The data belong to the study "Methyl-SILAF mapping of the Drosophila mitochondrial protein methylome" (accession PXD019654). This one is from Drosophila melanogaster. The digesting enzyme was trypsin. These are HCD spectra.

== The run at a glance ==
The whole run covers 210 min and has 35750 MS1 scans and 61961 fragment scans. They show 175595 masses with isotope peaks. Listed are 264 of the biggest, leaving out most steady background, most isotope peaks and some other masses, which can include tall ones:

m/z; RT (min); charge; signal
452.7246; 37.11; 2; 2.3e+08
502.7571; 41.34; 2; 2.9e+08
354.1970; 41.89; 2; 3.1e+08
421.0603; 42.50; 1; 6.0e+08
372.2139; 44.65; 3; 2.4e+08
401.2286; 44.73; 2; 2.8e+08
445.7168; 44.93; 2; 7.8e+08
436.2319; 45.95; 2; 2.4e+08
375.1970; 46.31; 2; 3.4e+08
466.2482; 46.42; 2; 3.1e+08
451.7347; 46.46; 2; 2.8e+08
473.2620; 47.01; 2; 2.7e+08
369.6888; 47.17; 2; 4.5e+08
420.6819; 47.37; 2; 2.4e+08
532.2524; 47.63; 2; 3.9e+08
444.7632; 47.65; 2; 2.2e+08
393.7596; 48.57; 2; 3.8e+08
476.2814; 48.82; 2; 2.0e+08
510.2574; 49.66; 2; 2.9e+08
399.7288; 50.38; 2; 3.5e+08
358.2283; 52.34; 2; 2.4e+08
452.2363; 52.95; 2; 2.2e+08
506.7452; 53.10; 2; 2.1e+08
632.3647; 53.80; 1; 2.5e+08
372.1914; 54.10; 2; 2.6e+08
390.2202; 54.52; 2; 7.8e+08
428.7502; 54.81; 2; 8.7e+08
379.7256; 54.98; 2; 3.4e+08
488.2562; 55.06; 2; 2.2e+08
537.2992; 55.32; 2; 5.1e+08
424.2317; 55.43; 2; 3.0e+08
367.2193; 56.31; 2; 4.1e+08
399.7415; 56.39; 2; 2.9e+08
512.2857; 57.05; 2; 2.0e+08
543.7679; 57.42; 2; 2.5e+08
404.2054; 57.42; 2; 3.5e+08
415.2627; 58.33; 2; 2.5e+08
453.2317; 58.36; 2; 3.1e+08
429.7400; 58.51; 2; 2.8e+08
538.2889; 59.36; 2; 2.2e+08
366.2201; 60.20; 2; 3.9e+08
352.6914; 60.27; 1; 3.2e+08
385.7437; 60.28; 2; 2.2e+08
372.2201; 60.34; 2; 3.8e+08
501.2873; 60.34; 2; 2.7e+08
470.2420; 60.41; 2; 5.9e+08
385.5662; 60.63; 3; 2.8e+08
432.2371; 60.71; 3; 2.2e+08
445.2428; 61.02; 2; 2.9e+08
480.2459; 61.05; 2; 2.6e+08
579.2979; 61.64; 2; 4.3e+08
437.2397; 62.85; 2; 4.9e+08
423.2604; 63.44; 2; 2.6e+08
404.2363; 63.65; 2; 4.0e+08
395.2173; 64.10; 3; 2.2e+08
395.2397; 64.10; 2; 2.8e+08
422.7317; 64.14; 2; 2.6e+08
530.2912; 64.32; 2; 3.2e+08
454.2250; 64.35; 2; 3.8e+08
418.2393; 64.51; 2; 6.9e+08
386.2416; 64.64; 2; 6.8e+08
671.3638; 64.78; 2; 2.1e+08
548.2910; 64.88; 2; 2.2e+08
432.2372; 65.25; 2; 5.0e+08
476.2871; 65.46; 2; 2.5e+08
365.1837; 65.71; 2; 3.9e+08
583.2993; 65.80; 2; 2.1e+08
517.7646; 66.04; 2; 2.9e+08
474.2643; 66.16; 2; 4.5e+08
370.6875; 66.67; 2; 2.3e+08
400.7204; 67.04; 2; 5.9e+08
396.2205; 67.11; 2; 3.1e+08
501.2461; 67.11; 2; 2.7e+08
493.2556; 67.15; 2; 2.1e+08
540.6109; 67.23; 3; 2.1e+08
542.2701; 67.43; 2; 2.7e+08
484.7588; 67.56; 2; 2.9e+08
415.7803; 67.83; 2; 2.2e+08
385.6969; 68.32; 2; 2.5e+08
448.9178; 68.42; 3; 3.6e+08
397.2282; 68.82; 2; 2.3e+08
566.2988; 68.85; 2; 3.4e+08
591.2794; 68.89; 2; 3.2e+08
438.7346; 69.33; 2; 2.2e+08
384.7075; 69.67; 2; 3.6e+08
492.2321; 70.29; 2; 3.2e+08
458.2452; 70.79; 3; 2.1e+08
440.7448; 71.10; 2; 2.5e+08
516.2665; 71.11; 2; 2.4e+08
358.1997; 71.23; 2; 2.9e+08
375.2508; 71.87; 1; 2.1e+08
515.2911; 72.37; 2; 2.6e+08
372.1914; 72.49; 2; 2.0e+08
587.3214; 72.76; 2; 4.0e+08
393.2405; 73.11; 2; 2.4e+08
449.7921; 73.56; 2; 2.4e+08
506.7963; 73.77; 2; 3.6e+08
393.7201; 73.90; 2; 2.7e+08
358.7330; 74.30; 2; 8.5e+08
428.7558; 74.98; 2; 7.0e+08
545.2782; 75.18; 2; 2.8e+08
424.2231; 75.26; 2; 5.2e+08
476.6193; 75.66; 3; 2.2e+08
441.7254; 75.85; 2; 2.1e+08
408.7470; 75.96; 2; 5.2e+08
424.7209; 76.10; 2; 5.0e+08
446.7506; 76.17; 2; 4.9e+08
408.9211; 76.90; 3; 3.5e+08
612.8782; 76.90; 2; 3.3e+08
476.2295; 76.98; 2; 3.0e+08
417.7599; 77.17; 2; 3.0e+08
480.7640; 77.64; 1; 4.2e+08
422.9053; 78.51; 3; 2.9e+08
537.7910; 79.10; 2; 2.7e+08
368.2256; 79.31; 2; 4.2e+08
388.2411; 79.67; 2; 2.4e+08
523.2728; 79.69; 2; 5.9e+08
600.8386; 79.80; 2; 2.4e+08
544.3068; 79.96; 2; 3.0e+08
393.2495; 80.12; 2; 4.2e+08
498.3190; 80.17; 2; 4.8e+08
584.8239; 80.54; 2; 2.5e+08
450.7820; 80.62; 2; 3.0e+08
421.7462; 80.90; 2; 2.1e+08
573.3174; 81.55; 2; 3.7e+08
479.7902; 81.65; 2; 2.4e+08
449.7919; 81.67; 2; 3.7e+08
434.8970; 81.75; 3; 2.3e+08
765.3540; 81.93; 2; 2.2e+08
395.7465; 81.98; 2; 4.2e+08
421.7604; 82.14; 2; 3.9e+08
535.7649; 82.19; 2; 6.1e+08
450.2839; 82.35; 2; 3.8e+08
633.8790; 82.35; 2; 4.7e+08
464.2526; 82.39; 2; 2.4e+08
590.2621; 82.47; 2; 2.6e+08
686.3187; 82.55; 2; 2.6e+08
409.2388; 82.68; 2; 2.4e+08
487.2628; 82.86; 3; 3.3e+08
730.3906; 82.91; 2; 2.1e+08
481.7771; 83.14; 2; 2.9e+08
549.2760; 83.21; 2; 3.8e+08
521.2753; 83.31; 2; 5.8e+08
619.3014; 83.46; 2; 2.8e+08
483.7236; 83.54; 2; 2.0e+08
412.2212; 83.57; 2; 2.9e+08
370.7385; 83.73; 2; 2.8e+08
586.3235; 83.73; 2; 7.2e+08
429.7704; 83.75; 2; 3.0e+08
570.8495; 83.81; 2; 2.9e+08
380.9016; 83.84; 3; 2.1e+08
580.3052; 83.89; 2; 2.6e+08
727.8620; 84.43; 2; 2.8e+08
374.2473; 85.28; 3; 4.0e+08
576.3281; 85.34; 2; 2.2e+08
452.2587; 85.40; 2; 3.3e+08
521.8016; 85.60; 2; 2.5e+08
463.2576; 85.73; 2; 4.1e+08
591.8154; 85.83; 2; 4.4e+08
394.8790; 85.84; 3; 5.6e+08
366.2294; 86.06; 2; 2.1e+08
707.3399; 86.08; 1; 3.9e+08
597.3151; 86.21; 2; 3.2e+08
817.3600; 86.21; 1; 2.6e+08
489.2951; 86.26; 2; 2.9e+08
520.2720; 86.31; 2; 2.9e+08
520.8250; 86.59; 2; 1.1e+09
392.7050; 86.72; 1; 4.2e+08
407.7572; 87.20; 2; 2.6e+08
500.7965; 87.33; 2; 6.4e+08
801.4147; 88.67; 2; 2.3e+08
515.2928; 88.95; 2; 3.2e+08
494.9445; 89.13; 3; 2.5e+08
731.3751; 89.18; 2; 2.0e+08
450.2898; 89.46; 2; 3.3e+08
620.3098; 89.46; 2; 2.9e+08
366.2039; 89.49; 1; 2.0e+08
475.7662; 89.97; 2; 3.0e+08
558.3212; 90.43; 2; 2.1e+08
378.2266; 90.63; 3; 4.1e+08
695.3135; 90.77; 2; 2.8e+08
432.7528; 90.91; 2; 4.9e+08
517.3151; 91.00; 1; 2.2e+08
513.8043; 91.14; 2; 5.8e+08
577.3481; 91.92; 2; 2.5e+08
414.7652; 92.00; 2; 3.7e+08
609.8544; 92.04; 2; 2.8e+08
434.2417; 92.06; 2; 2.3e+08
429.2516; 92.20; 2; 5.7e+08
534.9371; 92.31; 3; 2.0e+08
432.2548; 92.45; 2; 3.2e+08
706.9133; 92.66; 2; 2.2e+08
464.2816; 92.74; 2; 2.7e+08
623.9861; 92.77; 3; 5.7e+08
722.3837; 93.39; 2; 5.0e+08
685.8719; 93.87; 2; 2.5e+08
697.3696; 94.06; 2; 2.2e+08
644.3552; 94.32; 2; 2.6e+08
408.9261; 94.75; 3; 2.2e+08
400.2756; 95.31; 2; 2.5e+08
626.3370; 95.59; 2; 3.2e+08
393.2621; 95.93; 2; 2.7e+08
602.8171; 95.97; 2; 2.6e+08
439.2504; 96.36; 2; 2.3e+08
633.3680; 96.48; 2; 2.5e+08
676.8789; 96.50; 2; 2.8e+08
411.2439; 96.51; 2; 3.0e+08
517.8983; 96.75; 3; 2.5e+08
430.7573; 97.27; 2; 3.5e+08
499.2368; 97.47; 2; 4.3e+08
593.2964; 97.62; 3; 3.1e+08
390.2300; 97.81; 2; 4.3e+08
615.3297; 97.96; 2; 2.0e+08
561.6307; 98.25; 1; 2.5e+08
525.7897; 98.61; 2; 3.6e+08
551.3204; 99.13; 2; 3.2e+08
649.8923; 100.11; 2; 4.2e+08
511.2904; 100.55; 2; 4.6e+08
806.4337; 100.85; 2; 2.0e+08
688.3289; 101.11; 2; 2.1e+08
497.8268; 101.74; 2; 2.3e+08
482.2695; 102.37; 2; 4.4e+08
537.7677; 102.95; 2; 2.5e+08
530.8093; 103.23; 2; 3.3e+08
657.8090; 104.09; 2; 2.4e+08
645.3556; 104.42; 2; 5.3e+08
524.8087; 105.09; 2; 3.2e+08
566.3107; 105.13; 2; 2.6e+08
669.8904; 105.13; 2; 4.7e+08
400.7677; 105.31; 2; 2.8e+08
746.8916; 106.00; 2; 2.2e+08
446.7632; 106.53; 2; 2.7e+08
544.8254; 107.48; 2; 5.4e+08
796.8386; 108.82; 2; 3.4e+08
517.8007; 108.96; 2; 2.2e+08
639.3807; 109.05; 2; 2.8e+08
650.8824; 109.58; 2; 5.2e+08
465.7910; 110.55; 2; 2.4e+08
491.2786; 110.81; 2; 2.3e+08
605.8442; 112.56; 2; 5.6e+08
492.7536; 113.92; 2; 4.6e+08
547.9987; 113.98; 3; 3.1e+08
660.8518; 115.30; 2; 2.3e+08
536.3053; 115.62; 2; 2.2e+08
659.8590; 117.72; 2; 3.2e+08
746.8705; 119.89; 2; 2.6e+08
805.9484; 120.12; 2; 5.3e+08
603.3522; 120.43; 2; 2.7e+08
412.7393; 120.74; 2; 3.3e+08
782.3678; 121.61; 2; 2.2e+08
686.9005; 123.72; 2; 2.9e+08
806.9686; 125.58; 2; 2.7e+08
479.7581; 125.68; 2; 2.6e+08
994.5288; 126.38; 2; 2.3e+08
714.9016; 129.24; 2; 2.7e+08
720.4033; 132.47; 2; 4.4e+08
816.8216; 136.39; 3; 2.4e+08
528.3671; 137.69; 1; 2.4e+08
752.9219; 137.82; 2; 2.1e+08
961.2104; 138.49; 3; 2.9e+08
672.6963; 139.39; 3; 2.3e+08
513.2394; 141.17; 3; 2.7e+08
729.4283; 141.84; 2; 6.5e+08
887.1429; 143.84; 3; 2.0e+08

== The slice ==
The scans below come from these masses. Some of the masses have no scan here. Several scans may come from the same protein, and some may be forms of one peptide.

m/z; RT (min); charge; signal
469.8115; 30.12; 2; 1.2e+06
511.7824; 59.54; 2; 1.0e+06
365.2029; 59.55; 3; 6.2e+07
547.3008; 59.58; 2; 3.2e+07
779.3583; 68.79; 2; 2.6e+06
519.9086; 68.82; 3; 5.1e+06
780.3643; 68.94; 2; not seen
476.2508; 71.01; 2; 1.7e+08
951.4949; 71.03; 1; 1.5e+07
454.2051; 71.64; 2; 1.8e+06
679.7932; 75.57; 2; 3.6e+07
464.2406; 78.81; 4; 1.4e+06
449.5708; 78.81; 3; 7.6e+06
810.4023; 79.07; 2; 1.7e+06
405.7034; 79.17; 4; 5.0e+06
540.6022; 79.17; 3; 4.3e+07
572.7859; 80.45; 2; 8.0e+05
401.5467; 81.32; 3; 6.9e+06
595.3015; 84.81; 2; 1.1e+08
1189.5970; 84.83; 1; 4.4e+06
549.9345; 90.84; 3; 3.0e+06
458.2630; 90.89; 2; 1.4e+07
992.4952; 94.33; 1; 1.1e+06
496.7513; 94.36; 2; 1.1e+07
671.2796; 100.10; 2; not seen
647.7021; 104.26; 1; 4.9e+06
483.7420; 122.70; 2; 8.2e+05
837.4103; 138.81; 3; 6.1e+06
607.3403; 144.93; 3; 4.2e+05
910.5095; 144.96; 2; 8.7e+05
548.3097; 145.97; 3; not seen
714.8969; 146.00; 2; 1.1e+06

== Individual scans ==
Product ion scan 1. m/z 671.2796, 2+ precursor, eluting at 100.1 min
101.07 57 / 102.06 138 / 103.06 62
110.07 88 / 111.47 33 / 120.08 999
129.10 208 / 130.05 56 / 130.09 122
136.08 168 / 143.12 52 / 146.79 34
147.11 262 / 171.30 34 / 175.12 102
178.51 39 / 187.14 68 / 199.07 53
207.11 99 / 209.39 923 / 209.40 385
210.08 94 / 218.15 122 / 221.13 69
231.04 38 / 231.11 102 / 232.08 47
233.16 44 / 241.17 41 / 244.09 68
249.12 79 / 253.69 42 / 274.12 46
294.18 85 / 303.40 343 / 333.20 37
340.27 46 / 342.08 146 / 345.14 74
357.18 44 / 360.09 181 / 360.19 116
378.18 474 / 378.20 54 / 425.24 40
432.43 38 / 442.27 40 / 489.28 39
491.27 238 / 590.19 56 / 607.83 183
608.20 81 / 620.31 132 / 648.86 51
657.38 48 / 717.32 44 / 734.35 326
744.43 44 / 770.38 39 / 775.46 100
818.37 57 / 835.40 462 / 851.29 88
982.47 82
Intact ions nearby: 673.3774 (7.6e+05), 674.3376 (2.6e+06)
Annotation: y1 +K = 147.11, y2 +A = 218.15, y3 +C[Carbamidomethyl] = 378.18, y4 +I = 491.27, y5 +E = 620.31, y6 +N = 734.35, y7 +T = 835.40, y8 +F = 982.47, b2 +C[Pyro-carbamidomethyl]S = 231.04, b3 +E = 360.09, b5 +FT = 608.20, b7 +NE = 851.29, y1-H2O = 129.10, y1-NH3 = 130.09, y6-NH3 = 717.32, y7-NH3 = 818.37, b3-H2O = 342.08, b5-H2O = 590.19, int(FT-CO) = 221.13, int(FT-H2O) = 231.11, int(C[Carbamidomethyl]A) = 232.08, int(NE) = 244.09, int(FT) = 249.12, int(IC[Carbamidomethyl]) = 274.12, int(TNE) = 345.14, int(NEI) = 357.18, Imm-E = 102.06, Imm-F = 120.08
Call: C[Pyro-carbamidomethyl]SEFTNEIC[Carbamidomethyl]AK (75%); or anything else (25%)
Protein: Probable isocitrate dehydrogenase [NAD] subunit alpha, mitochondrial (Idh3a, Q9VWH4), if the peptide is right

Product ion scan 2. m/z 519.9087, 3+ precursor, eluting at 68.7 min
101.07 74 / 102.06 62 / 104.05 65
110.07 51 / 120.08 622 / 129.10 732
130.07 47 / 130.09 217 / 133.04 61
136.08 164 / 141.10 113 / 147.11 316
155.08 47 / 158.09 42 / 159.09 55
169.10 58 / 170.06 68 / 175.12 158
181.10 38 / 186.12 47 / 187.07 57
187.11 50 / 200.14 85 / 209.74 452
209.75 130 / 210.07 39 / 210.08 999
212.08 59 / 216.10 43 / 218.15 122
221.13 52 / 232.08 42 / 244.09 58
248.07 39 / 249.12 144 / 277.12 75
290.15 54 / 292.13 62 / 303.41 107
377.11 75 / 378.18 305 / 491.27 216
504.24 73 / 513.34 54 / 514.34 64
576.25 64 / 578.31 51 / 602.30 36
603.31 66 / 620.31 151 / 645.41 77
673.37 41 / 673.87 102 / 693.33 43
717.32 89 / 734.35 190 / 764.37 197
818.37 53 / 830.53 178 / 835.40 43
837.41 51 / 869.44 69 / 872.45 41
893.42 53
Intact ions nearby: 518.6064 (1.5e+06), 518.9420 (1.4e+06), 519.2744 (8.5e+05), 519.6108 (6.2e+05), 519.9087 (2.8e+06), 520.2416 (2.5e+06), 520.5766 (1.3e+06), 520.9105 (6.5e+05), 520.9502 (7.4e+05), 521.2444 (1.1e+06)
Annotation: y1 +K = 147.11, y2 +A = 218.15, y3 +C[Carbamidomethyl] = 378.18, y4 +I = 491.27, y5 +E = 620.31, y6 +N = 734.35, y7 +T = 835.40, b2 +AK = 200.14, b5 +C[Carbamidomethyl]SE = 576.25, y1-H2O = 129.10, y1-NH3 = 130.09, y5-H2O = 602.30, y6-NH3 = 717.32, y7-NH3 = 818.37, int(C[Carbamidomethyl]SE) = 377.11, Imm-E = 102.06, Imm-F = 120.08, Imm-C(cam) = 133.04
Call: AKC[Carbamidomethyl]SEFTNEIC[Carbamidomethyl]AK (99%)
Protein: Probable isocitrate dehydrogenase [NAD] subunit alpha, mitochondrial (Idh3a, Q9VWH4)
Likely co-fragmented peptide: FEADQQFR, charge 2, m/z 520.75; its peaks: y1 = 175.12, b2 = 277.12, y4 = 578.31, y5 = 693.33, y6 = 764.37, y7 = 893.42

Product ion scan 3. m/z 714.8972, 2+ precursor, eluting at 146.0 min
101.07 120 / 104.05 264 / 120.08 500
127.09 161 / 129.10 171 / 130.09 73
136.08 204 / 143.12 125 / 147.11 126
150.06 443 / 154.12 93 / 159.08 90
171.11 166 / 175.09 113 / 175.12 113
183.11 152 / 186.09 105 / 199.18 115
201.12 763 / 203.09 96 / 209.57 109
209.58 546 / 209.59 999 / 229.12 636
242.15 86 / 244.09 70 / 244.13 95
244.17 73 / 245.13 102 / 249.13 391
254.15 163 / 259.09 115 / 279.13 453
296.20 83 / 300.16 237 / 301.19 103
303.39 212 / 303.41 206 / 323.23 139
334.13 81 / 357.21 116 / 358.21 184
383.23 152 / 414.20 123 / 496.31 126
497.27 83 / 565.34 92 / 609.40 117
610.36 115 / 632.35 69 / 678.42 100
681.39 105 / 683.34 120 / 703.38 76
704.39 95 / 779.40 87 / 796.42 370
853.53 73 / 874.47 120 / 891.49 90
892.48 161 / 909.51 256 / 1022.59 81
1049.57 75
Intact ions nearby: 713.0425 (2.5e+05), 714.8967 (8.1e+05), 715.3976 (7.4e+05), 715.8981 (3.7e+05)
Annotation: y1 +M = 150.06, y2 +V = 249.13, b2 +DL = 229.12, b3 +A = 300.16, b4 +N = 414.20, b7 +PTA = 683.34, b8 +L = 796.42, b9 +L = 909.51, b10 +L = 1022.59, b8-NH3 = 779.40, b9-H2O = 891.49, b9-NH3 = 892.48, a2 = 201.12, int(PTAL) = 383.23, int(PTALL) = 496.31, int(PTALLL) = 609.40, Imm-M = 104.05
Call: DLANPTALLLSAVM (99%)
Protein: Probable isocitrate dehydrogenase [NAD] subunit alpha, mitochondrial (Idh3a, Q9VWH4)

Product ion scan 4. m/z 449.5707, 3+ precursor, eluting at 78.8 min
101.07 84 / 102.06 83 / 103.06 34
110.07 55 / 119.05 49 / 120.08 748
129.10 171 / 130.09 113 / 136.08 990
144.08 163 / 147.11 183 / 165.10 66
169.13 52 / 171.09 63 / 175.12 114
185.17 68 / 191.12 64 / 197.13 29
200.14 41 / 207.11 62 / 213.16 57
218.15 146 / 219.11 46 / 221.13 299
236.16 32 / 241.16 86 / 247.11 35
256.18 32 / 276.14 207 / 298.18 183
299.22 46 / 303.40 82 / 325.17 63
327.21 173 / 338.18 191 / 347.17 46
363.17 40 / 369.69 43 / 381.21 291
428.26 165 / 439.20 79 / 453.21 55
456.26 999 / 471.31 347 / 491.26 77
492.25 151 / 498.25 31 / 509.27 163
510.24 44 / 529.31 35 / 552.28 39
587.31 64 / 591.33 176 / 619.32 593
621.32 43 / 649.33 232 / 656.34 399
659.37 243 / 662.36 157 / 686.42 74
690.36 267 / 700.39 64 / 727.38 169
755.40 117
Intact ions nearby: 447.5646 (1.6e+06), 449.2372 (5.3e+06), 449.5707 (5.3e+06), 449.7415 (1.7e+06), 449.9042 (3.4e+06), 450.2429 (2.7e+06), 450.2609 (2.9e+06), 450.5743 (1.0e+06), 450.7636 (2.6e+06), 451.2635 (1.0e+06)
Annotation: y1 +K = 147.11, y2 +A = 218.15, y3 +Y = 381.21, y4 +Q = 509.27, y5 +F = 656.34, y6 +A = 727.38, b2 +RV = 256.18, b3 +A = 327.21, b4 +E = 456.26, b5 +Y = 619.32, b6 +A = 690.36, y1-H2O = 129.10, y1-NH3 = 130.09, y2-H2O = 200.14, y4-H2O = 491.26, y4-NH3 = 492.25, a3 = 299.22, a4 = 428.26, a5 = 591.33, a6 = 662.36, int(AF-CO) = 191.12, int(AF) = 219.11, int(FQ) = 276.14, int(AFQ) = 347.17, int(QYA) = 363.17, int(FQY) = 439.20, int(YAFQ) = 510.24, Imm-Q = 101.07, Imm-E = 102.06, Imm-F = 120.08, Imm-Y = 136.08
Call: RVAEYAFQYAK with an M+1 precursor (99%)
Protein: Probable isocitrate dehydrogenase [NAD] subunit alpha, mitochondrial (Idh3a, Q9VWH4)

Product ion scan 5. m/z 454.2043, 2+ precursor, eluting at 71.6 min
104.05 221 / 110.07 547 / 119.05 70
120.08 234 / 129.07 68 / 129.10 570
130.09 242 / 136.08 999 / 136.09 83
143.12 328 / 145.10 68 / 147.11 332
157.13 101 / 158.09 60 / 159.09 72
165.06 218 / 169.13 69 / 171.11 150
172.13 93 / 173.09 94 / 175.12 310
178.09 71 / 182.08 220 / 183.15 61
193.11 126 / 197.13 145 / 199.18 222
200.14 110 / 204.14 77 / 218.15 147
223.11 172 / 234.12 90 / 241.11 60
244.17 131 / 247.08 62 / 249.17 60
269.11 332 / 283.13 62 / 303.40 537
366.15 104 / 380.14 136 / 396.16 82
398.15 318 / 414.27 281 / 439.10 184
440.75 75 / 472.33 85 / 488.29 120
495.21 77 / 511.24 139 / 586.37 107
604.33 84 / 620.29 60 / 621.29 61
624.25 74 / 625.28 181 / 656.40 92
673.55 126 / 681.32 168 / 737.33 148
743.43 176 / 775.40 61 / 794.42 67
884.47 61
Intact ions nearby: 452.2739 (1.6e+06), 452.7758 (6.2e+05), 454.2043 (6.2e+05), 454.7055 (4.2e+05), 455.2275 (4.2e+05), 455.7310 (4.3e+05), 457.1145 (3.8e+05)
Annotation: y1 +Y = 182.08, y2 +T = 283.13, b2 +HM = 269.11, b3 +E = 398.15, b4 +L = 511.24, b5 +N = 625.28, y5-H2O = 621.29, b3-H2O = 380.14, a2 = 241.11, Imm-M = 104.05, Imm-H = 110.07, Imm-Y = 136.08
Call: HMELNTY (95%)
Protein: Probable isocitrate dehydrogenase [NAD] subunit alpha, mitochondrial (Idh3a, Q9VWH4)

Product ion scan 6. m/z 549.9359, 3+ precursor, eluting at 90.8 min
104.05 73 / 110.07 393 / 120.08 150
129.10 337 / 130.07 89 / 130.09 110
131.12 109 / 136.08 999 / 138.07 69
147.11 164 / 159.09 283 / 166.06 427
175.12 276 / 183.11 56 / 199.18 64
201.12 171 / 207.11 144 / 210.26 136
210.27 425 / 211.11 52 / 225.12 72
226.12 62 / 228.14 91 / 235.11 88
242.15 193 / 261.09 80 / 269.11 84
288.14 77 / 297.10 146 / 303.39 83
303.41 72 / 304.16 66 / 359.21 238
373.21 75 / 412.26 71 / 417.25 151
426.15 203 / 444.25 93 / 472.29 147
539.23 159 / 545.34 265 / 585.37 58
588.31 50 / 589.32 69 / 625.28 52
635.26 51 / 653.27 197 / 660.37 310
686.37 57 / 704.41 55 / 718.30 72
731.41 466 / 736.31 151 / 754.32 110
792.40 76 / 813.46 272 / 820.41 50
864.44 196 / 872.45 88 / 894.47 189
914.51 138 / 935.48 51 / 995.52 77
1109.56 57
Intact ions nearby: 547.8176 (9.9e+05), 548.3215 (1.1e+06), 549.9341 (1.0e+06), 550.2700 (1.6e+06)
Annotation: y1 +R = 175.12, y2 +E = 304.16, y3 +I = 417.25, y4 +K = 545.34, y5 +D = 660.37, y6 +A = 731.41, y7 +Y = 894.47, y8 +T = 995.52, y9 +N = 1109.56, b1 +[Formyl]-H = 166.06, b2 +M = 297.10, b3 +E = 426.15, b4 +L = 539.23, b5 +N = 653.27, b6 +T = 754.32, b5-H2O = 635.26, b6-H2O = 736.31, a1 = 138.07, a2 = 269.11, a5 = 625.28, int(YA-CO) = 207.11, int(LN) = 228.14, int(YA) = 235.11, int(ME) = 261.09, Imm-M = 104.05, Imm-H = 110.07, Imm-Y = 136.08
Call: [Formyl]-HMELNTYADKIER (85%); or anything else (15%)
Protein: Probable isocitrate dehydrogenase [NAD] subunit alpha, mitochondrial (Idh3a, Q9VWH4)

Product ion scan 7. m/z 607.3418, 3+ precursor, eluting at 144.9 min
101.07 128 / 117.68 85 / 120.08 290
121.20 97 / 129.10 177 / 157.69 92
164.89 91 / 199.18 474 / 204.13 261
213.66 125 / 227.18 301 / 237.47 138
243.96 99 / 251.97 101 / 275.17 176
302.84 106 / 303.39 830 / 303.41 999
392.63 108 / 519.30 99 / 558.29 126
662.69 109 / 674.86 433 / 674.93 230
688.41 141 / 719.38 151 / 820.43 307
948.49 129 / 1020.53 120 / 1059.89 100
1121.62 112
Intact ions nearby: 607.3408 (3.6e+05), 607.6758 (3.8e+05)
Annotation: y2 +GK = 204.13, y3 +A = 275.17, y5 +LM = 519.30, y7 +EA = 719.38, y8 +T = 820.43, y9 +Q = 948.49, b2 +IL = 227.18, b6 = 688.41, y1-H2O = 129.10, y11-NH3^2+ = 558.29, a2 = 199.18, Imm-Q = 101.07, Imm-F = 120.08
Call: ILLSNFLAQTEALMAGK (99%)
Protein: Glucose-6-phosphate isomerase (Pgi, P52029)

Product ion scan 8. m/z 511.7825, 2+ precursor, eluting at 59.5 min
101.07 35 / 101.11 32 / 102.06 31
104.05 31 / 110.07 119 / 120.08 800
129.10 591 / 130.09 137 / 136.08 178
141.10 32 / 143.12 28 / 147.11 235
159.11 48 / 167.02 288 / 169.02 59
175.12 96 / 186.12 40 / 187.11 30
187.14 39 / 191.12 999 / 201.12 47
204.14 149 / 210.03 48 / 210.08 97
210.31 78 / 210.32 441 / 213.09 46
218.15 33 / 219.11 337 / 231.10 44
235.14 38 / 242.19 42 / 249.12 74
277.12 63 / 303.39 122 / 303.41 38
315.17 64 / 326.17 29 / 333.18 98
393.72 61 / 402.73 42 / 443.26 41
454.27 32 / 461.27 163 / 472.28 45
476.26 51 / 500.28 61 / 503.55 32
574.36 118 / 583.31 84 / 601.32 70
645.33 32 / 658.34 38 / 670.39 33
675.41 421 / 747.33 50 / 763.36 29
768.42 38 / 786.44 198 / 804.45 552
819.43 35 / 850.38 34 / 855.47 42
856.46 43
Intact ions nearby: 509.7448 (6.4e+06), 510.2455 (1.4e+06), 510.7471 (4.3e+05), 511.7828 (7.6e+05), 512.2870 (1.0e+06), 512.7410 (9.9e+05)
Annotation: y1 +K = 147.11, y2 +G = 204.14, y3 +E = 333.18, y4 +K = 461.27, y5 +I = 574.36, y6 +T = 675.41, y7 +E = 804.45, y7^2+ = 402.73, y8^2+ +F = 476.26, b2 +AF = 219.11, b7 = 819.43, y1-H2O = 129.10, y1-NH3 = 130.09, y2-H2O = 186.12, y2-NH3 = 187.11, y3-H2O = 315.17, y4-H2O = 443.26, y7-H2O = 786.44, y7-H2O^2+ = 393.72, a2 = 191.12, int(ET-H2O) = 213.09, int(ET) = 231.10, int(IK) = 242.19, int(FE-CO) = 249.12, int(FE) = 277.12, int(ETIK) = 472.28, Imm-K = 101.11, Imm-E = 102.06, Imm-F = 120.08
Call: AFETIKEGK (99%)
Protein: Probable isocitrate dehydrogenase [NAD] subunit alpha, mitochondrial (Idh3a, Q9VWH4)

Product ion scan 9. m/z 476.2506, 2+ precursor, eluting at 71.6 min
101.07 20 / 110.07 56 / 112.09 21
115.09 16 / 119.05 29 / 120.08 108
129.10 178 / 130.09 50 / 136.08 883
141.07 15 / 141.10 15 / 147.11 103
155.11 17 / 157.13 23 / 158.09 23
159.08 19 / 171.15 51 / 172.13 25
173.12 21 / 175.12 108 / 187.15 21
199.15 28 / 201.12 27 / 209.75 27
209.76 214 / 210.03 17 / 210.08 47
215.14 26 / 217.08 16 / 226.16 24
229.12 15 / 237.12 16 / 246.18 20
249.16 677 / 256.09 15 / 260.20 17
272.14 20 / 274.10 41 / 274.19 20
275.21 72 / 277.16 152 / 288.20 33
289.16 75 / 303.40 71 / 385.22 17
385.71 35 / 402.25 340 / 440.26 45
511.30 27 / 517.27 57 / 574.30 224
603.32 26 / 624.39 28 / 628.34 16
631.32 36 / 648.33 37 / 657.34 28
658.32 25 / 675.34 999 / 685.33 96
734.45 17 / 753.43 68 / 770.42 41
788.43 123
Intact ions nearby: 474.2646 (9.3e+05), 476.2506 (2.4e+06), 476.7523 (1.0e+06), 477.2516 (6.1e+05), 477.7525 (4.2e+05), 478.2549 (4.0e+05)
Annotation: y1 +R = 175.12, y3 +GG = 289.16, y4 +L = 402.25, y5 +D = 517.27, y6 +G = 574.30, y7 +T = 675.34, y8 +L = 788.43, b2 +YL = 277.16, y1-NH3 = 158.09, y3-NH3 = 272.14, y4-NH3 = 385.22, y7-H2O = 657.34, y7-NH3 = 658.32, y8-H2O = 770.42, y8-H2O^2+ = 385.71, a2 = 249.16, int(TG-H2O) = 141.07, int(TG) = 159.08, int(LT-CO) = 187.15, int(DL-CO) = 201.12, int(LT) = 215.14, int(DL) = 229.12, int(TGD-H2O) = 256.09, int(TGD) = 274.10, Imm-R-NH3 = 112.09, Imm-Y = 136.08
Call: YLTGDLGGR (99%)
Protein: Probable isocitrate dehydrogenase [NAD] subunit alpha, mitochondrial (Idh3a, Q9VWH4)

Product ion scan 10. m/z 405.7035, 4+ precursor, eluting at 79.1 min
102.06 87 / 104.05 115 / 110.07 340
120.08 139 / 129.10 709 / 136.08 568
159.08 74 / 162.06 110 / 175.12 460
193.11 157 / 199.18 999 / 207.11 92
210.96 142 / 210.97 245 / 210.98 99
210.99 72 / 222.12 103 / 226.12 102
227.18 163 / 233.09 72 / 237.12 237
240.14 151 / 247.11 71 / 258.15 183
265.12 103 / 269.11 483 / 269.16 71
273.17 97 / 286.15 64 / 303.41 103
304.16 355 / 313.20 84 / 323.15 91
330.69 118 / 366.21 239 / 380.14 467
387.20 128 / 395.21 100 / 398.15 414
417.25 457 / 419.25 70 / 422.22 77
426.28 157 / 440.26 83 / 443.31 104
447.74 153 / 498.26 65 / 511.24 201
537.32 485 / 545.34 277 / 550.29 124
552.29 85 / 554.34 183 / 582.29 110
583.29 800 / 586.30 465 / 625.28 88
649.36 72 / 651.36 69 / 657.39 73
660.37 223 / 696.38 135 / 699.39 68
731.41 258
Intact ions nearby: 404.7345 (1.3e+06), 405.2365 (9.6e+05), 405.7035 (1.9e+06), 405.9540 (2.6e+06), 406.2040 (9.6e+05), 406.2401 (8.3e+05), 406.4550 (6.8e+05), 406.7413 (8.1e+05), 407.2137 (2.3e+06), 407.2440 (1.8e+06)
Against scan 6, the neutral mass is about 28.00 Da lighter. Shared peaks include scan 6's y1, y2, y3, y4, y5 and y6. Shifted by that mass: scan 6's b2 to 269.11, b3 to 398.15, b4 to 511.24, b5 to 625.28.
Annotation: y1 +R = 175.12, y2 +E = 304.16, y3 +I = 417.25, y4 +K = 545.34, y4^2+ = 273.17, y5 +D = 660.37, y5^2+ = 330.69, y6 +A = 731.41, y6^2+ = 366.21, y7^2+ +Y = 447.74, y8^2+ +T = 498.26, b2 +HM = 269.11, b3 +E = 398.15, b4 +L = 511.24, b5 +N = 625.28, y2-H2O = 286.15, b3-H2O = 380.14, int(TY-CO) = 237.12, int(TY-H2O) = 247.11, int(TY) = 265.12, Imm-E = 102.06, Imm-M = 104.05, Imm-H = 110.07, Imm-Y = 136.08
Call: HMELNTYADKIER (99%)
Protein: Probable isocitrate dehydrogenase [NAD] subunit alpha, mitochondrial (Idh3a, Q9VWH4)

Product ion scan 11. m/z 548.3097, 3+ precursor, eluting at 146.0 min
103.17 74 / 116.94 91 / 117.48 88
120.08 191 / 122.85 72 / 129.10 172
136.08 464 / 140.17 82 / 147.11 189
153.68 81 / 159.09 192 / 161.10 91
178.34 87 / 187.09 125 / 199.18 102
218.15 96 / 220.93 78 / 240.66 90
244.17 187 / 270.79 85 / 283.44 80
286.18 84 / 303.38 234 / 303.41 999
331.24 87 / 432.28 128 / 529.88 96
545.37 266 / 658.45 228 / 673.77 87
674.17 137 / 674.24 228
Annotation: y1 +K = 147.11, y2 +A = 218.15, y3 +L = 331.24, y4 +T = 432.28, y5 +L = 545.37, y6 +L = 658.45, y1-H2O = 129.10, int(TLA) = 286.18, Imm-W = 159.09
Call: INDEVWDLLLTLAK (90%)
Protein: Glucose-6-phosphate isomerase (Pgi, P52029)

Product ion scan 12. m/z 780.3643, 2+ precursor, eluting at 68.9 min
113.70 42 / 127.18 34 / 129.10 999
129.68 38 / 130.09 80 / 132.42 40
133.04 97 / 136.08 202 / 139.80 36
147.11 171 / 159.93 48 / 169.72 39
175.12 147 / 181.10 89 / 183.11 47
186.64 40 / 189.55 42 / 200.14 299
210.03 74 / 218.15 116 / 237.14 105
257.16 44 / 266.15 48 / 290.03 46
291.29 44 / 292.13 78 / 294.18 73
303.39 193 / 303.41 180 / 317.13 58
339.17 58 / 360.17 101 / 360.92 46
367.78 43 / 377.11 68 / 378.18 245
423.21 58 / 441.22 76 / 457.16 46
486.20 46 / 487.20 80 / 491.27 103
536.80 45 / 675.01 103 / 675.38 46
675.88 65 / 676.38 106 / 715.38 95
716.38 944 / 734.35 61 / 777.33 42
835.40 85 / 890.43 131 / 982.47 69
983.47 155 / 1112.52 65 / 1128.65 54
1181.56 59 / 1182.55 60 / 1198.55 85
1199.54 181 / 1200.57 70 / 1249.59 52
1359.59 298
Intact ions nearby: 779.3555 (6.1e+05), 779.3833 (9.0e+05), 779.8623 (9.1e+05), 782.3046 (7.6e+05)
Annotation: y1 +K = 147.11, y2 +A = 218.15, y3 +C[Carbamidomethyl] = 378.18, y4 +I = 491.27, y6 +NE = 734.35, y7 +T = 835.40, y8 +F = 982.47, y10 +SE = 1198.55, b2 +AK = 200.14, b3 +C[Carbamidomethyl] = 360.17, y1-H2O = 129.10, y1-NH3 = 130.09, b2-NH3 = 183.11, Imm-C(cam) = 133.04, y8 M+1 = 983.47, y10 M+1 = 1199.54
Call: AKC[Carbamidomethyl]SEFTNEIC[Carbamidomethyl]AK with an M+2 precursor (99%)
Protein: Probable isocitrate dehydrogenase [NAD] subunit alpha, mitochondrial (Idh3a, Q9VWH4)

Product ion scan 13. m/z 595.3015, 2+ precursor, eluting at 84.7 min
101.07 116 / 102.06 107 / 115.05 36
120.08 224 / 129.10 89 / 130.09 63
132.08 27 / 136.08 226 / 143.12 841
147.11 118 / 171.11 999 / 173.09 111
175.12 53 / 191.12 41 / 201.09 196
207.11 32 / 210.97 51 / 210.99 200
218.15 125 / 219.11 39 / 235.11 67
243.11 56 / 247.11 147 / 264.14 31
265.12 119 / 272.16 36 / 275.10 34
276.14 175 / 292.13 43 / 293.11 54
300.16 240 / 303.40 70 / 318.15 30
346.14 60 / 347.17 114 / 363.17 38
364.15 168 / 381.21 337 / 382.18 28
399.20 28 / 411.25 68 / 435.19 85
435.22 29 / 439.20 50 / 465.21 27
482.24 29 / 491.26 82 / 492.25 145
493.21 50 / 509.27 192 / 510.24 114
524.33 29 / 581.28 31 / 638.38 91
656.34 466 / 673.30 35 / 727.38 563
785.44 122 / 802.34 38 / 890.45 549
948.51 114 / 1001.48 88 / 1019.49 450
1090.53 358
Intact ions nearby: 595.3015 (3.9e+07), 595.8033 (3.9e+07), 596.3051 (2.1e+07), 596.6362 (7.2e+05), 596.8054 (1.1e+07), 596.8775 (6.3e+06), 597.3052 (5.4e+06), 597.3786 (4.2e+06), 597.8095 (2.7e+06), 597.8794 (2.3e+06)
Annotation: y1 +K = 147.11, y2 +A = 218.15, y3 +Y = 381.21, y4 +Q = 509.27, y5 +F = 656.34, y6 +A = 727.38, y7 +Y = 890.45, y8 +E = 1019.49, y9 +A = 1090.53, b2 +VA = 171.11, b3 +E = 300.16, y1-H2O = 129.10, y1-NH3 = 130.09, y4-H2O = 491.26, y4-NH3 = 492.25, y8-H2O = 1001.48, a2 = 143.12, a3 = 272.16, int(AE-CO) = 173.09, int(AF-CO) = 191.12, int(AE) = 201.09, int(YA-CO) = 207.11, int(AF) = 219.11, int(YA) = 235.11, int(QY-CO) = 264.14, int(EY-CO) = 265.12, int(EY-H2O) = 275.10, int(FQ) = 276.14, int(QY) = 292.13, int(EY) = 293.11, int(AEY-H2O) = 346.14, int(AFQ) = 347.17, int(QYA) = 363.17, int(AEY) = 364.15, int(YAF) = 382.18, int(AEYA) = 435.19, int(FQY) = 439.20, int(YAFQ) = 510.24, Imm-Q = 101.07, Imm-E = 102.06, Imm-F = 120.08, Imm-Y = 136.08
Call: VAEYAFQYAK (99%)
Protein: Probable isocitrate dehydrogenase [NAD] subunit alpha, mitochondrial (Idh3a, Q9VWH4)
Likely co-fragmented peptide: GGQYFNIHVR, charge 2, m/z 595.81; its peaks: b2 = 115.05, y1 = 175.12, b3 = 243.11, y3 = 411.25, y4 = 524.33, y5 = 638.38, y6 = 785.44, y7 = 948.51

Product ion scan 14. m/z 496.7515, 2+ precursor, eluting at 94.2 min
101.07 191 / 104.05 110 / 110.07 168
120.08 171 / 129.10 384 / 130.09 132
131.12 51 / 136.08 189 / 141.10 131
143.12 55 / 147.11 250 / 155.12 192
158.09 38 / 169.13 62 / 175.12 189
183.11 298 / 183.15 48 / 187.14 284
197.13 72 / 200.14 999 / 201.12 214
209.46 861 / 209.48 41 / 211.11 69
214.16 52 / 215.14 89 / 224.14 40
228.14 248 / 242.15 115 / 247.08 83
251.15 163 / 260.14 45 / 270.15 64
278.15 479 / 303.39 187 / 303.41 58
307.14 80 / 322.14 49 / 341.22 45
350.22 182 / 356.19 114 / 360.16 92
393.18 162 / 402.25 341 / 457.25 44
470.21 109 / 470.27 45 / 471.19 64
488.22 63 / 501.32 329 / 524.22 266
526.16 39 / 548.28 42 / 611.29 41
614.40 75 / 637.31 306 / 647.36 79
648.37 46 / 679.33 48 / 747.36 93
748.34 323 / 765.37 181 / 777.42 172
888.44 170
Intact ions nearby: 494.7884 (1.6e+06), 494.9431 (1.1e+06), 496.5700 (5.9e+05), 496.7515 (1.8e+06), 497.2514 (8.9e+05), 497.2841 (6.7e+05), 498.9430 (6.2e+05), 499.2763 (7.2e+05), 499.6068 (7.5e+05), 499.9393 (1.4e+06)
Annotation: y1 +K = 147.11, y2 +M = 278.15, y3 +D = 393.18, y4 +M = 524.22, y5 +I = 637.31, y6 +Q = 765.37, b2 +NL = 228.14, b3 +Q = 356.19, y1-H2O = 129.10, y1-NH3 = 130.09, y2-H2O = 260.14, y6-H2O = 747.36, y6-NH3 = 748.34, b2-NH3 = 211.11, a2 = 200.14, int(IMD) = 360.16, int(QIMD) = 488.22, Imm-Q = 101.07, Imm-M = 104.05
Call: NLQIMDMK (99%)
Protein: LD39232p2 (Dmel\CG43346, M9NEW0)

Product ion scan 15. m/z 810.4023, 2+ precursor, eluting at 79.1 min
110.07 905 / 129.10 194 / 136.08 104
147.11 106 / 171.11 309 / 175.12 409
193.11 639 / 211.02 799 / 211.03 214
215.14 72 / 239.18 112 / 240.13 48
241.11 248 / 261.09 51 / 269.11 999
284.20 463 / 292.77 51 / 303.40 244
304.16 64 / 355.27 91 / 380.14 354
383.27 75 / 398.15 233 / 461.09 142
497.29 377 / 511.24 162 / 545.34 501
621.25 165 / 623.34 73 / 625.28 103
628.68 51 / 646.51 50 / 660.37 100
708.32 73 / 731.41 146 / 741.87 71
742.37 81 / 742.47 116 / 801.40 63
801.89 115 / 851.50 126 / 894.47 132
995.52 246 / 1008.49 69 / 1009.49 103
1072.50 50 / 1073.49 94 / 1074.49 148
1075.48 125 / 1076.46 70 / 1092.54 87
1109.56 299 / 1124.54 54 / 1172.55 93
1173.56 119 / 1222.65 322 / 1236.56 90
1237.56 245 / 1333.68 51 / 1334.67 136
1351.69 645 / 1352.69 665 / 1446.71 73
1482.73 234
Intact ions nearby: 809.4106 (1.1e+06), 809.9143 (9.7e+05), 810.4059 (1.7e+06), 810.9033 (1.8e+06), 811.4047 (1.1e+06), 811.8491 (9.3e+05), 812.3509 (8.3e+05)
The same neutral mass as scan 10, at another charge and at about the same time. Recurring here: that scan's b3, b4, b5, y1, y2, y4, y5 and y6.
Annotation: y1 +R = 175.12, y2 +E = 304.16, y4 +KI = 545.34, y5 +D = 660.37, y6 +A = 731.41, y7 +Y = 894.47, y8 +T = 995.52, y9 +N = 1109.56, y10 +L = 1222.65, y11 +E = 1351.69, y12 +M = 1482.73, y12^2+ = 741.87, b2 +HM = 269.11, b3 +E = 398.15, b4 +L = 511.24, b5 +N = 625.28, y9-NH3 = 1092.54, y11-H2O = 1333.68, y11-NH3 = 1334.67, b3-H2O = 380.14, b6-H2O = 708.32, a2 = 241.11, parent-H2O^2+ = 801.40, parent-NH3^2+ = 801.89, int(ME) = 261.09, Imm-H = 110.07, Imm-Y = 136.08, y12^2+ M+1 = 742.37, y11 M+1 = 1352.69
Call: HMELNTYADKIER (99%)
Protein: Probable isocitrate dehydrogenase [NAD] subunit alpha, mitochondrial (Idh3a, Q9VWH4)

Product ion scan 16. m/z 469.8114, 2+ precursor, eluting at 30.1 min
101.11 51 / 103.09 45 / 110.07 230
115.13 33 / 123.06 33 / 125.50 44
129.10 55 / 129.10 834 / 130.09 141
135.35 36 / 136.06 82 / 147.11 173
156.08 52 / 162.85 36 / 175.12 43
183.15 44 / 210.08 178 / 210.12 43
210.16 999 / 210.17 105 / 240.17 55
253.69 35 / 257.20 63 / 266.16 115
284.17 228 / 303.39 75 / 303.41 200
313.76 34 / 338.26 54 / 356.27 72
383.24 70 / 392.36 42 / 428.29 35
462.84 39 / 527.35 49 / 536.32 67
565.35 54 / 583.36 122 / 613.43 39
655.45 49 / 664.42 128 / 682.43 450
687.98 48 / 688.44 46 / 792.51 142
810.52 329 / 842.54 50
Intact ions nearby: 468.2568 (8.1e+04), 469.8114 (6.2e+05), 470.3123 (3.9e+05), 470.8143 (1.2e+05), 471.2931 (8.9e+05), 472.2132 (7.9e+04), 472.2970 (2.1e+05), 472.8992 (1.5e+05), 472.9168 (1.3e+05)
Annotation: y1 +K = 147.11, y2 +H = 284.17, y3 +V = 383.24, y5 +TV = 583.36, y6 +V = 682.43, y7 +K = 810.52, b2 +KK = 257.20, b3 +V = 356.27, b6 +TVV = 655.45, b7 +H = 792.51, y1-H2O = 129.10, y1-NH3 = 130.09, y2-H2O = 266.16, y5-H2O = 565.35, y6-H2O = 664.42, b2-NH3 = 240.17, b3-H2O = 338.26, a1 = 101.11, Imm-H = 110.07
Call: KKVTVVHK (99%)
Protein: Probable isocitrate dehydrogenase [NAD] subunit alpha, mitochondrial (Idh3a, Q9VWH4)

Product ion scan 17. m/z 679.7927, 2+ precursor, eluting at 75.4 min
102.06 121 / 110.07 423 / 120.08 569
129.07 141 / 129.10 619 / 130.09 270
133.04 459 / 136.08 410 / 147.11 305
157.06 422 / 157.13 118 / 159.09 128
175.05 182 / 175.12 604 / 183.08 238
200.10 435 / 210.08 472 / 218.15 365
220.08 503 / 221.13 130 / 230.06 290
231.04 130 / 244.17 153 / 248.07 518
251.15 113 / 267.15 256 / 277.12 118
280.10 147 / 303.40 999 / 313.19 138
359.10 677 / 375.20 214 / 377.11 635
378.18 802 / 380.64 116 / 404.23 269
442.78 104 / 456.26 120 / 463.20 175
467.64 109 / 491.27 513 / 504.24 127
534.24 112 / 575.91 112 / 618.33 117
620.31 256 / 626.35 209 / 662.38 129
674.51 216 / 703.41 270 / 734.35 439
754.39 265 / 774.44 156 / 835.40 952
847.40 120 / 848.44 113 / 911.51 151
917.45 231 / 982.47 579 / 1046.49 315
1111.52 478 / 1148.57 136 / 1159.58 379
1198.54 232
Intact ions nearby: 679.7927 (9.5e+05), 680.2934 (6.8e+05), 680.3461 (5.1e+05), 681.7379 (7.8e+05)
Against scan 2, this peptide measures about 199.13 Da lighter. Shared peaks include that scan's y1, y2, y3, y4, y5, y6 and y7. Shifted by that mass: scan 2's b5 to 377.11 (b3 here).
Annotation: y1 +K = 147.11, y2 +A = 218.15, y3 +C[Carbamidomethyl] = 378.18, y4 +I = 491.27, y5 +E = 620.31, y6 +N = 734.35, y7 +T = 835.40, y8 +F = 982.47, y9 +E = 1111.52, y10 +S = 1198.54, b2 +C[Carbamidomethyl]S = 248.07, b3 +E = 377.11, y1-H2O = 129.10, y1-NH3 = 130.09, b2-H2O = 230.06, b3-H2O = 359.10, a1 = 133.04, a2 = 220.08, int(EF) = 277.12, Imm-E = 102.06, Imm-F = 120.08
Call: C[Carbamidomethyl]SEFTNEIC[Carbamidomethyl]AK (99%)
Protein: Probable isocitrate dehydrogenase [NAD] subunit alpha, mitochondrial (Idh3a, Q9VWH4)

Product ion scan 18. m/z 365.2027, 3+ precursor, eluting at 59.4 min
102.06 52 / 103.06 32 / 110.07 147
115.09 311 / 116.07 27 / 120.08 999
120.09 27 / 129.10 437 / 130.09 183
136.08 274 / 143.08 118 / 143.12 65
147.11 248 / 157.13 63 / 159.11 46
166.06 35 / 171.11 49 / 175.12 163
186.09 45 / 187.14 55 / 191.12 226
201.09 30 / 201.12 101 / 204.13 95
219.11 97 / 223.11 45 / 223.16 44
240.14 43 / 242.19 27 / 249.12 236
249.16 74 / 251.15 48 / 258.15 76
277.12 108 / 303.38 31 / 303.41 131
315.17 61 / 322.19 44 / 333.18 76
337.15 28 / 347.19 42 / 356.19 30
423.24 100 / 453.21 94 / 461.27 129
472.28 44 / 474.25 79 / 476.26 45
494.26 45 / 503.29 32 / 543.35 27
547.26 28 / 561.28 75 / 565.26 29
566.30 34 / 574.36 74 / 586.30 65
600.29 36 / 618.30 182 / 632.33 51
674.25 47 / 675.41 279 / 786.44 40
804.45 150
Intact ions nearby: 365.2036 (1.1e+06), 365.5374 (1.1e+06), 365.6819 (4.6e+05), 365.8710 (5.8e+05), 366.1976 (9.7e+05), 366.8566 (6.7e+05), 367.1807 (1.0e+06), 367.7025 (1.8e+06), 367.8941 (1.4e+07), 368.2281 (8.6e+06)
Relative to scan 8, this peptide measures about 71.04 Da heavier. The two peak together, so the shorter may have broken off the longer in the ion source. Recurring here: scan 8's y1, y2, y3, y4, y5, y6, y7 and y8^2+.
Annotation: y1 +K = 147.11, y2 +G = 204.13, y3 +E = 333.18, y4 +K = 461.27, y5 +I = 574.36, y6 +T = 675.41, y7 +E = 804.45, y8^2+ +F = 476.26, b2 +AA = 143.08, b9^2+ = 474.25, y1-H2O = 129.10, y1-NH3 = 130.09, y3-H2O = 315.17, y7-H2O = 786.44, a2 = 115.09, int(AF-CO) = 191.12, int(AF) = 219.11, int(KE-H2O) = 240.14, int(IK) = 242.19, int(FE-CO) = 249.12, int(KE) = 258.15, int(FE) = 277.12, int(ETIK) = 472.28, Imm-E = 102.06, Imm-F = 120.08
Call: AAFETIKEGK (99%)
Protein: Probable isocitrate dehydrogenase [NAD] subunit alpha, mitochondrial (Idh3a, Q9VWH4)

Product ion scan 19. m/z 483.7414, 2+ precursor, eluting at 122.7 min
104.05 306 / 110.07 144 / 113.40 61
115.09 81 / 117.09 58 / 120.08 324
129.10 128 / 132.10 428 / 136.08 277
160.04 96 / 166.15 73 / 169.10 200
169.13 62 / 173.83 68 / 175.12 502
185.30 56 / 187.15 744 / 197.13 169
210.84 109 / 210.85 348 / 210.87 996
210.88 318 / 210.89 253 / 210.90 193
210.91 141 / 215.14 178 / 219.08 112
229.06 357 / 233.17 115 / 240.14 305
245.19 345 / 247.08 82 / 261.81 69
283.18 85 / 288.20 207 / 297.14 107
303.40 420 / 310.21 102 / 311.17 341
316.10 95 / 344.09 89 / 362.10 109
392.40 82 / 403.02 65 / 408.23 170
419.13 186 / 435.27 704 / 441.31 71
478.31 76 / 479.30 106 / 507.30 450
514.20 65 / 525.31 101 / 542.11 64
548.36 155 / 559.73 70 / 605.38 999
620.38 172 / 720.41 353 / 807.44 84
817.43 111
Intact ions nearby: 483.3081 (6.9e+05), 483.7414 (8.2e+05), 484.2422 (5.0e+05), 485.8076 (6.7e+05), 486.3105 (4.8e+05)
Annotation: y1 +R = 175.12, y2 +L = 288.20, y3 +F = 435.27, y4 +L = 548.36, y5 +G = 605.38, y6 +D = 720.41, y7 +S = 807.44, b1 +[Formyl]-M = 160.04, b2 +S = 247.08, b3 +D = 362.10, b4 +G = 419.13, b2-H2O = 229.06, b3-H2O = 344.09, b5-H2O = 514.20, a2 = 219.08, Imm-M = 104.05, Imm-F = 120.08
Call: [Formyl]-MSDGLFLR (90%)
Protein: Probable isocitrate dehydrogenase [NAD] subunit alpha, mitochondrial (Idh3a, Q9VWH4)

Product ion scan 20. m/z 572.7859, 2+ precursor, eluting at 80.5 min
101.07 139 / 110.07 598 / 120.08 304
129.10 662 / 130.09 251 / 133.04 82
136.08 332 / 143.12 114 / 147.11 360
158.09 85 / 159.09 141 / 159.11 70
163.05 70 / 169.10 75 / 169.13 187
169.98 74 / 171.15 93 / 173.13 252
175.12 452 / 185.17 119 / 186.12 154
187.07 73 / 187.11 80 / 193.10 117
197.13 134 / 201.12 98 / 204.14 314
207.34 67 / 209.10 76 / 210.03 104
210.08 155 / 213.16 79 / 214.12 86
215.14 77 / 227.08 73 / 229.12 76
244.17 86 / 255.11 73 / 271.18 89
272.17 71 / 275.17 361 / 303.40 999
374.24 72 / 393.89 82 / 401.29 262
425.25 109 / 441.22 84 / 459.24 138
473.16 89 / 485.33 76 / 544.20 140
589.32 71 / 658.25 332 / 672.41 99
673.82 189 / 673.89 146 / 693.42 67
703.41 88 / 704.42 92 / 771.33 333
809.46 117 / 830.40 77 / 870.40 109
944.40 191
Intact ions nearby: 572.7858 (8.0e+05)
Annotation: y1 +K = 147.11, y2 +Q = 275.17, y3 +V = 374.24, b7 = 771.33, b8 +V = 870.40, y1-H2O = 129.10, y1-NH3 = 130.09, Imm-Q = 101.07
Call: NQEPSNTVQK (35%); or anything else (65%)
Protein: Ubiquitin carboxyl-terminal hydrolase (Usp14, Q9VKZ8), if the peptide is right

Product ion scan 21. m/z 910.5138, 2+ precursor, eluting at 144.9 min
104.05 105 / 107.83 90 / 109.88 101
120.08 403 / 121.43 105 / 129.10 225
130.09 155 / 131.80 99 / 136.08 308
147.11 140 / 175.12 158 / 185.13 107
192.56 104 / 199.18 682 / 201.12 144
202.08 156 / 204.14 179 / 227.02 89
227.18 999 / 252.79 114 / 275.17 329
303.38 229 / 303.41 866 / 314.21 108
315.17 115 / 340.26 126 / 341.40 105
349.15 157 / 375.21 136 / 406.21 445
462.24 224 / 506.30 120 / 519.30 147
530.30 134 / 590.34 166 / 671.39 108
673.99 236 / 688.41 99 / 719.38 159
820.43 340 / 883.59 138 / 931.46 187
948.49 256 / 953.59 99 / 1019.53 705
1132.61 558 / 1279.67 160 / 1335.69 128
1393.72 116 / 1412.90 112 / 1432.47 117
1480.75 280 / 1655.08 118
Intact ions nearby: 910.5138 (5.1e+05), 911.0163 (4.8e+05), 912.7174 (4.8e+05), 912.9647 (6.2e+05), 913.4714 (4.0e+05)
The same neutral mass as scan 7, in a different charge state and at about the same time. Shared peaks include scan 7's b2, b6, y2, y3, y5, y7, y8 and y9.
Annotation: y1 +K = 147.11, y2 +G = 204.14, y3 +A = 275.17, y4 +M = 406.21, y5 +L = 519.30, y6 +A = 590.34, y7 +E = 719.38, y8 +T = 820.43, y9 +Q = 948.49, y10 +A = 1019.53, y11 +L = 1132.61, y12 +F = 1279.67, y13 +N = 1393.72, y14 +S = 1480.75, b2 +IL = 227.18, b3 +L = 340.26, b6 +SNF = 688.41, y1-H2O = 129.10, y1-NH3 = 130.09, y9-NH3 = 931.46, b6-NH3 = 671.39, a2 = 199.18, int(LA) = 185.13, int(LS) = 201.12, int(SN) = 202.08, int(LLS) = 314.21, int(LSN) = 315.17, int(SNF) = 349.15, int(NFL) = 375.21, int(LSNF) = 462.24, Imm-M = 104.05, Imm-F = 120.08
Call: ILLSNFLAQTEALMAGK (90%)
Protein: Glucose-6-phosphate isomerase (Pgi, P52029)

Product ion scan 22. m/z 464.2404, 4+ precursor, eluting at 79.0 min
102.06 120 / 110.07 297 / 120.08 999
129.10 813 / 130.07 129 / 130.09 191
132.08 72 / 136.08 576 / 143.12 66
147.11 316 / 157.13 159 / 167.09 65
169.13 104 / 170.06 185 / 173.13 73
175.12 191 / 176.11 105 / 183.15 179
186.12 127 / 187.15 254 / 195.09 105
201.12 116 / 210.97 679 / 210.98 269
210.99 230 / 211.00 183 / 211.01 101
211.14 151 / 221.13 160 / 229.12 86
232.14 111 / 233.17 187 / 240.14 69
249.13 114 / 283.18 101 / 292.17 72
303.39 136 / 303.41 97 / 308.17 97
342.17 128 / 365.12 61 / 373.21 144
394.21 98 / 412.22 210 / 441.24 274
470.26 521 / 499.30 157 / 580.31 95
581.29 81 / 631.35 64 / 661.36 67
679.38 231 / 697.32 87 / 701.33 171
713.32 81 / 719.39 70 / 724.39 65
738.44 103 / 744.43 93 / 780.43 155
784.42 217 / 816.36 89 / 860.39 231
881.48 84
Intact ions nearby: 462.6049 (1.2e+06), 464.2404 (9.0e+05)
Annotation: y1 +K = 147.11, y3 +PE = 373.21, y4 +P = 470.26, y7 +GKE = 784.42, y8 +P = 881.48, y8^2+ = 441.24, b2 +YK = 292.17, b5 +EYE = 713.32, b6 +F = 860.39, y1-H2O = 129.10, y1-NH3 = 130.09, y5-H2O = 581.29, int(PGK) = 283.18, int(PGKE) = 412.22, Imm-E = 102.06, Imm-F = 120.08, Imm-Y = 136.08
Call: YKEYEFIPGKEPPEK (99%)
Protein: LD39232p2 (Dmel\CG43346, M9NEW0)

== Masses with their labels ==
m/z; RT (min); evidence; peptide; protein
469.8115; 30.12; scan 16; KKVTVVHK; Idh3a
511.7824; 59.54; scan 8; AFETIKEGK; Idh3a
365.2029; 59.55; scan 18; AAFETIKEGK; Idh3a
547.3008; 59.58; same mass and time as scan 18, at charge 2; AAFETIKEGK; Idh3a
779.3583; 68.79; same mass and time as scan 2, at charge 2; AKC[Carbamidomethyl]SEFTNEIC[Carbamidomethyl]AK; Idh3a
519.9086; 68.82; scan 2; AKC[Carbamidomethyl]SEFTNEIC[Carbamidomethyl]AK; Idh3a
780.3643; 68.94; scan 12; AKC[Carbamidomethyl]SEFTNEIC[Carbamidomethyl]AK with an M+2 precursor; Idh3a
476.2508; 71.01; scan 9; YLTGDLGGR; Idh3a
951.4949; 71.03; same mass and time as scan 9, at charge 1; YLTGDLGGR; Idh3a
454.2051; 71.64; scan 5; HMELNTY; Idh3a
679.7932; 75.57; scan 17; C[Carbamidomethyl]SEFTNEIC[Carbamidomethyl]AK; Idh3a
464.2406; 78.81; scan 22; YKEYEFIPGKEPPEK; LD39232p2 (M9NEW0)
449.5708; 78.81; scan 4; RVAEYAFQYAK with an M+1 precursor; Idh3a
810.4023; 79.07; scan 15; HMELNTYADKIER; Idh3a
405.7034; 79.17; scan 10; HMELNTYADKIER; Idh3a
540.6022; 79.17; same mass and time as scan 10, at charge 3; HMELNTYADKIER; Idh3a
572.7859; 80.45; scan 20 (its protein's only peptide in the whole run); NQEPSNTVQK (only a guess); Usp14, if the peptide is right (rests on one peptide)
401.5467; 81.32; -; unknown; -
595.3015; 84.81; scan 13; VAEYAFQYAK; Idh3a
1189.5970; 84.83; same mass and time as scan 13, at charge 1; VAEYAFQYAK; Idh3a
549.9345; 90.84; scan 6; [Formyl]-HMELNTYADKIER; Idh3a
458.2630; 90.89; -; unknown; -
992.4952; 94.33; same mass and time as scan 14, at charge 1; NLQIMDMK; LD39232p2 (M9NEW0)
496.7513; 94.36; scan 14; NLQIMDMK; LD39232p2 (M9NEW0)
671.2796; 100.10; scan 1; C[Pyro-carbamidomethyl]SEFTNEIC[Carbamidomethyl]AK (uncertain); Idh3a, if the peptide is right
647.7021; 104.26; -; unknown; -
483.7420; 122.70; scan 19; [Formyl]-MSDGLFLR; Idh3a
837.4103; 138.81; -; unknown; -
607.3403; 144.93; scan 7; ILLSNFLAQTEALMAGK; Pgi
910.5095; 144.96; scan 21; ILLSNFLAQTEALMAGK; Pgi
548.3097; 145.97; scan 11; INDEVWDLLLTLAK; Pgi
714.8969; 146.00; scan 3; DLANPTALLLSAVM; Idh3a

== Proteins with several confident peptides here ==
- Scans 2, 3, 4, 5, 6, 8, 9, 10, 12, 13, 15, 16, 17, 18 and 19: 12 peptides of Probable isocitrate dehydrogenase [NAD] subunit alpha, mitochondrial (Idh3a, Q9VWH4). These scans cover residues 194-204, 209-216, 222-229, 315-328 and 332-376 of its 377 residues. Scan 1 may belong here too.
- Scans 7, 11 and 21: 2 peptides of Glucose-6-phosphate isomerase (Pgi, P52029). These scans cover residues 65-78 and 428-444 of its 558 residues.
- Scans 14 and 22: 2 peptides of LD39232p2 (Dmel\CG43346, M9NEW0). These scans cover residues 94-101 and 136-150 of its 150 residues.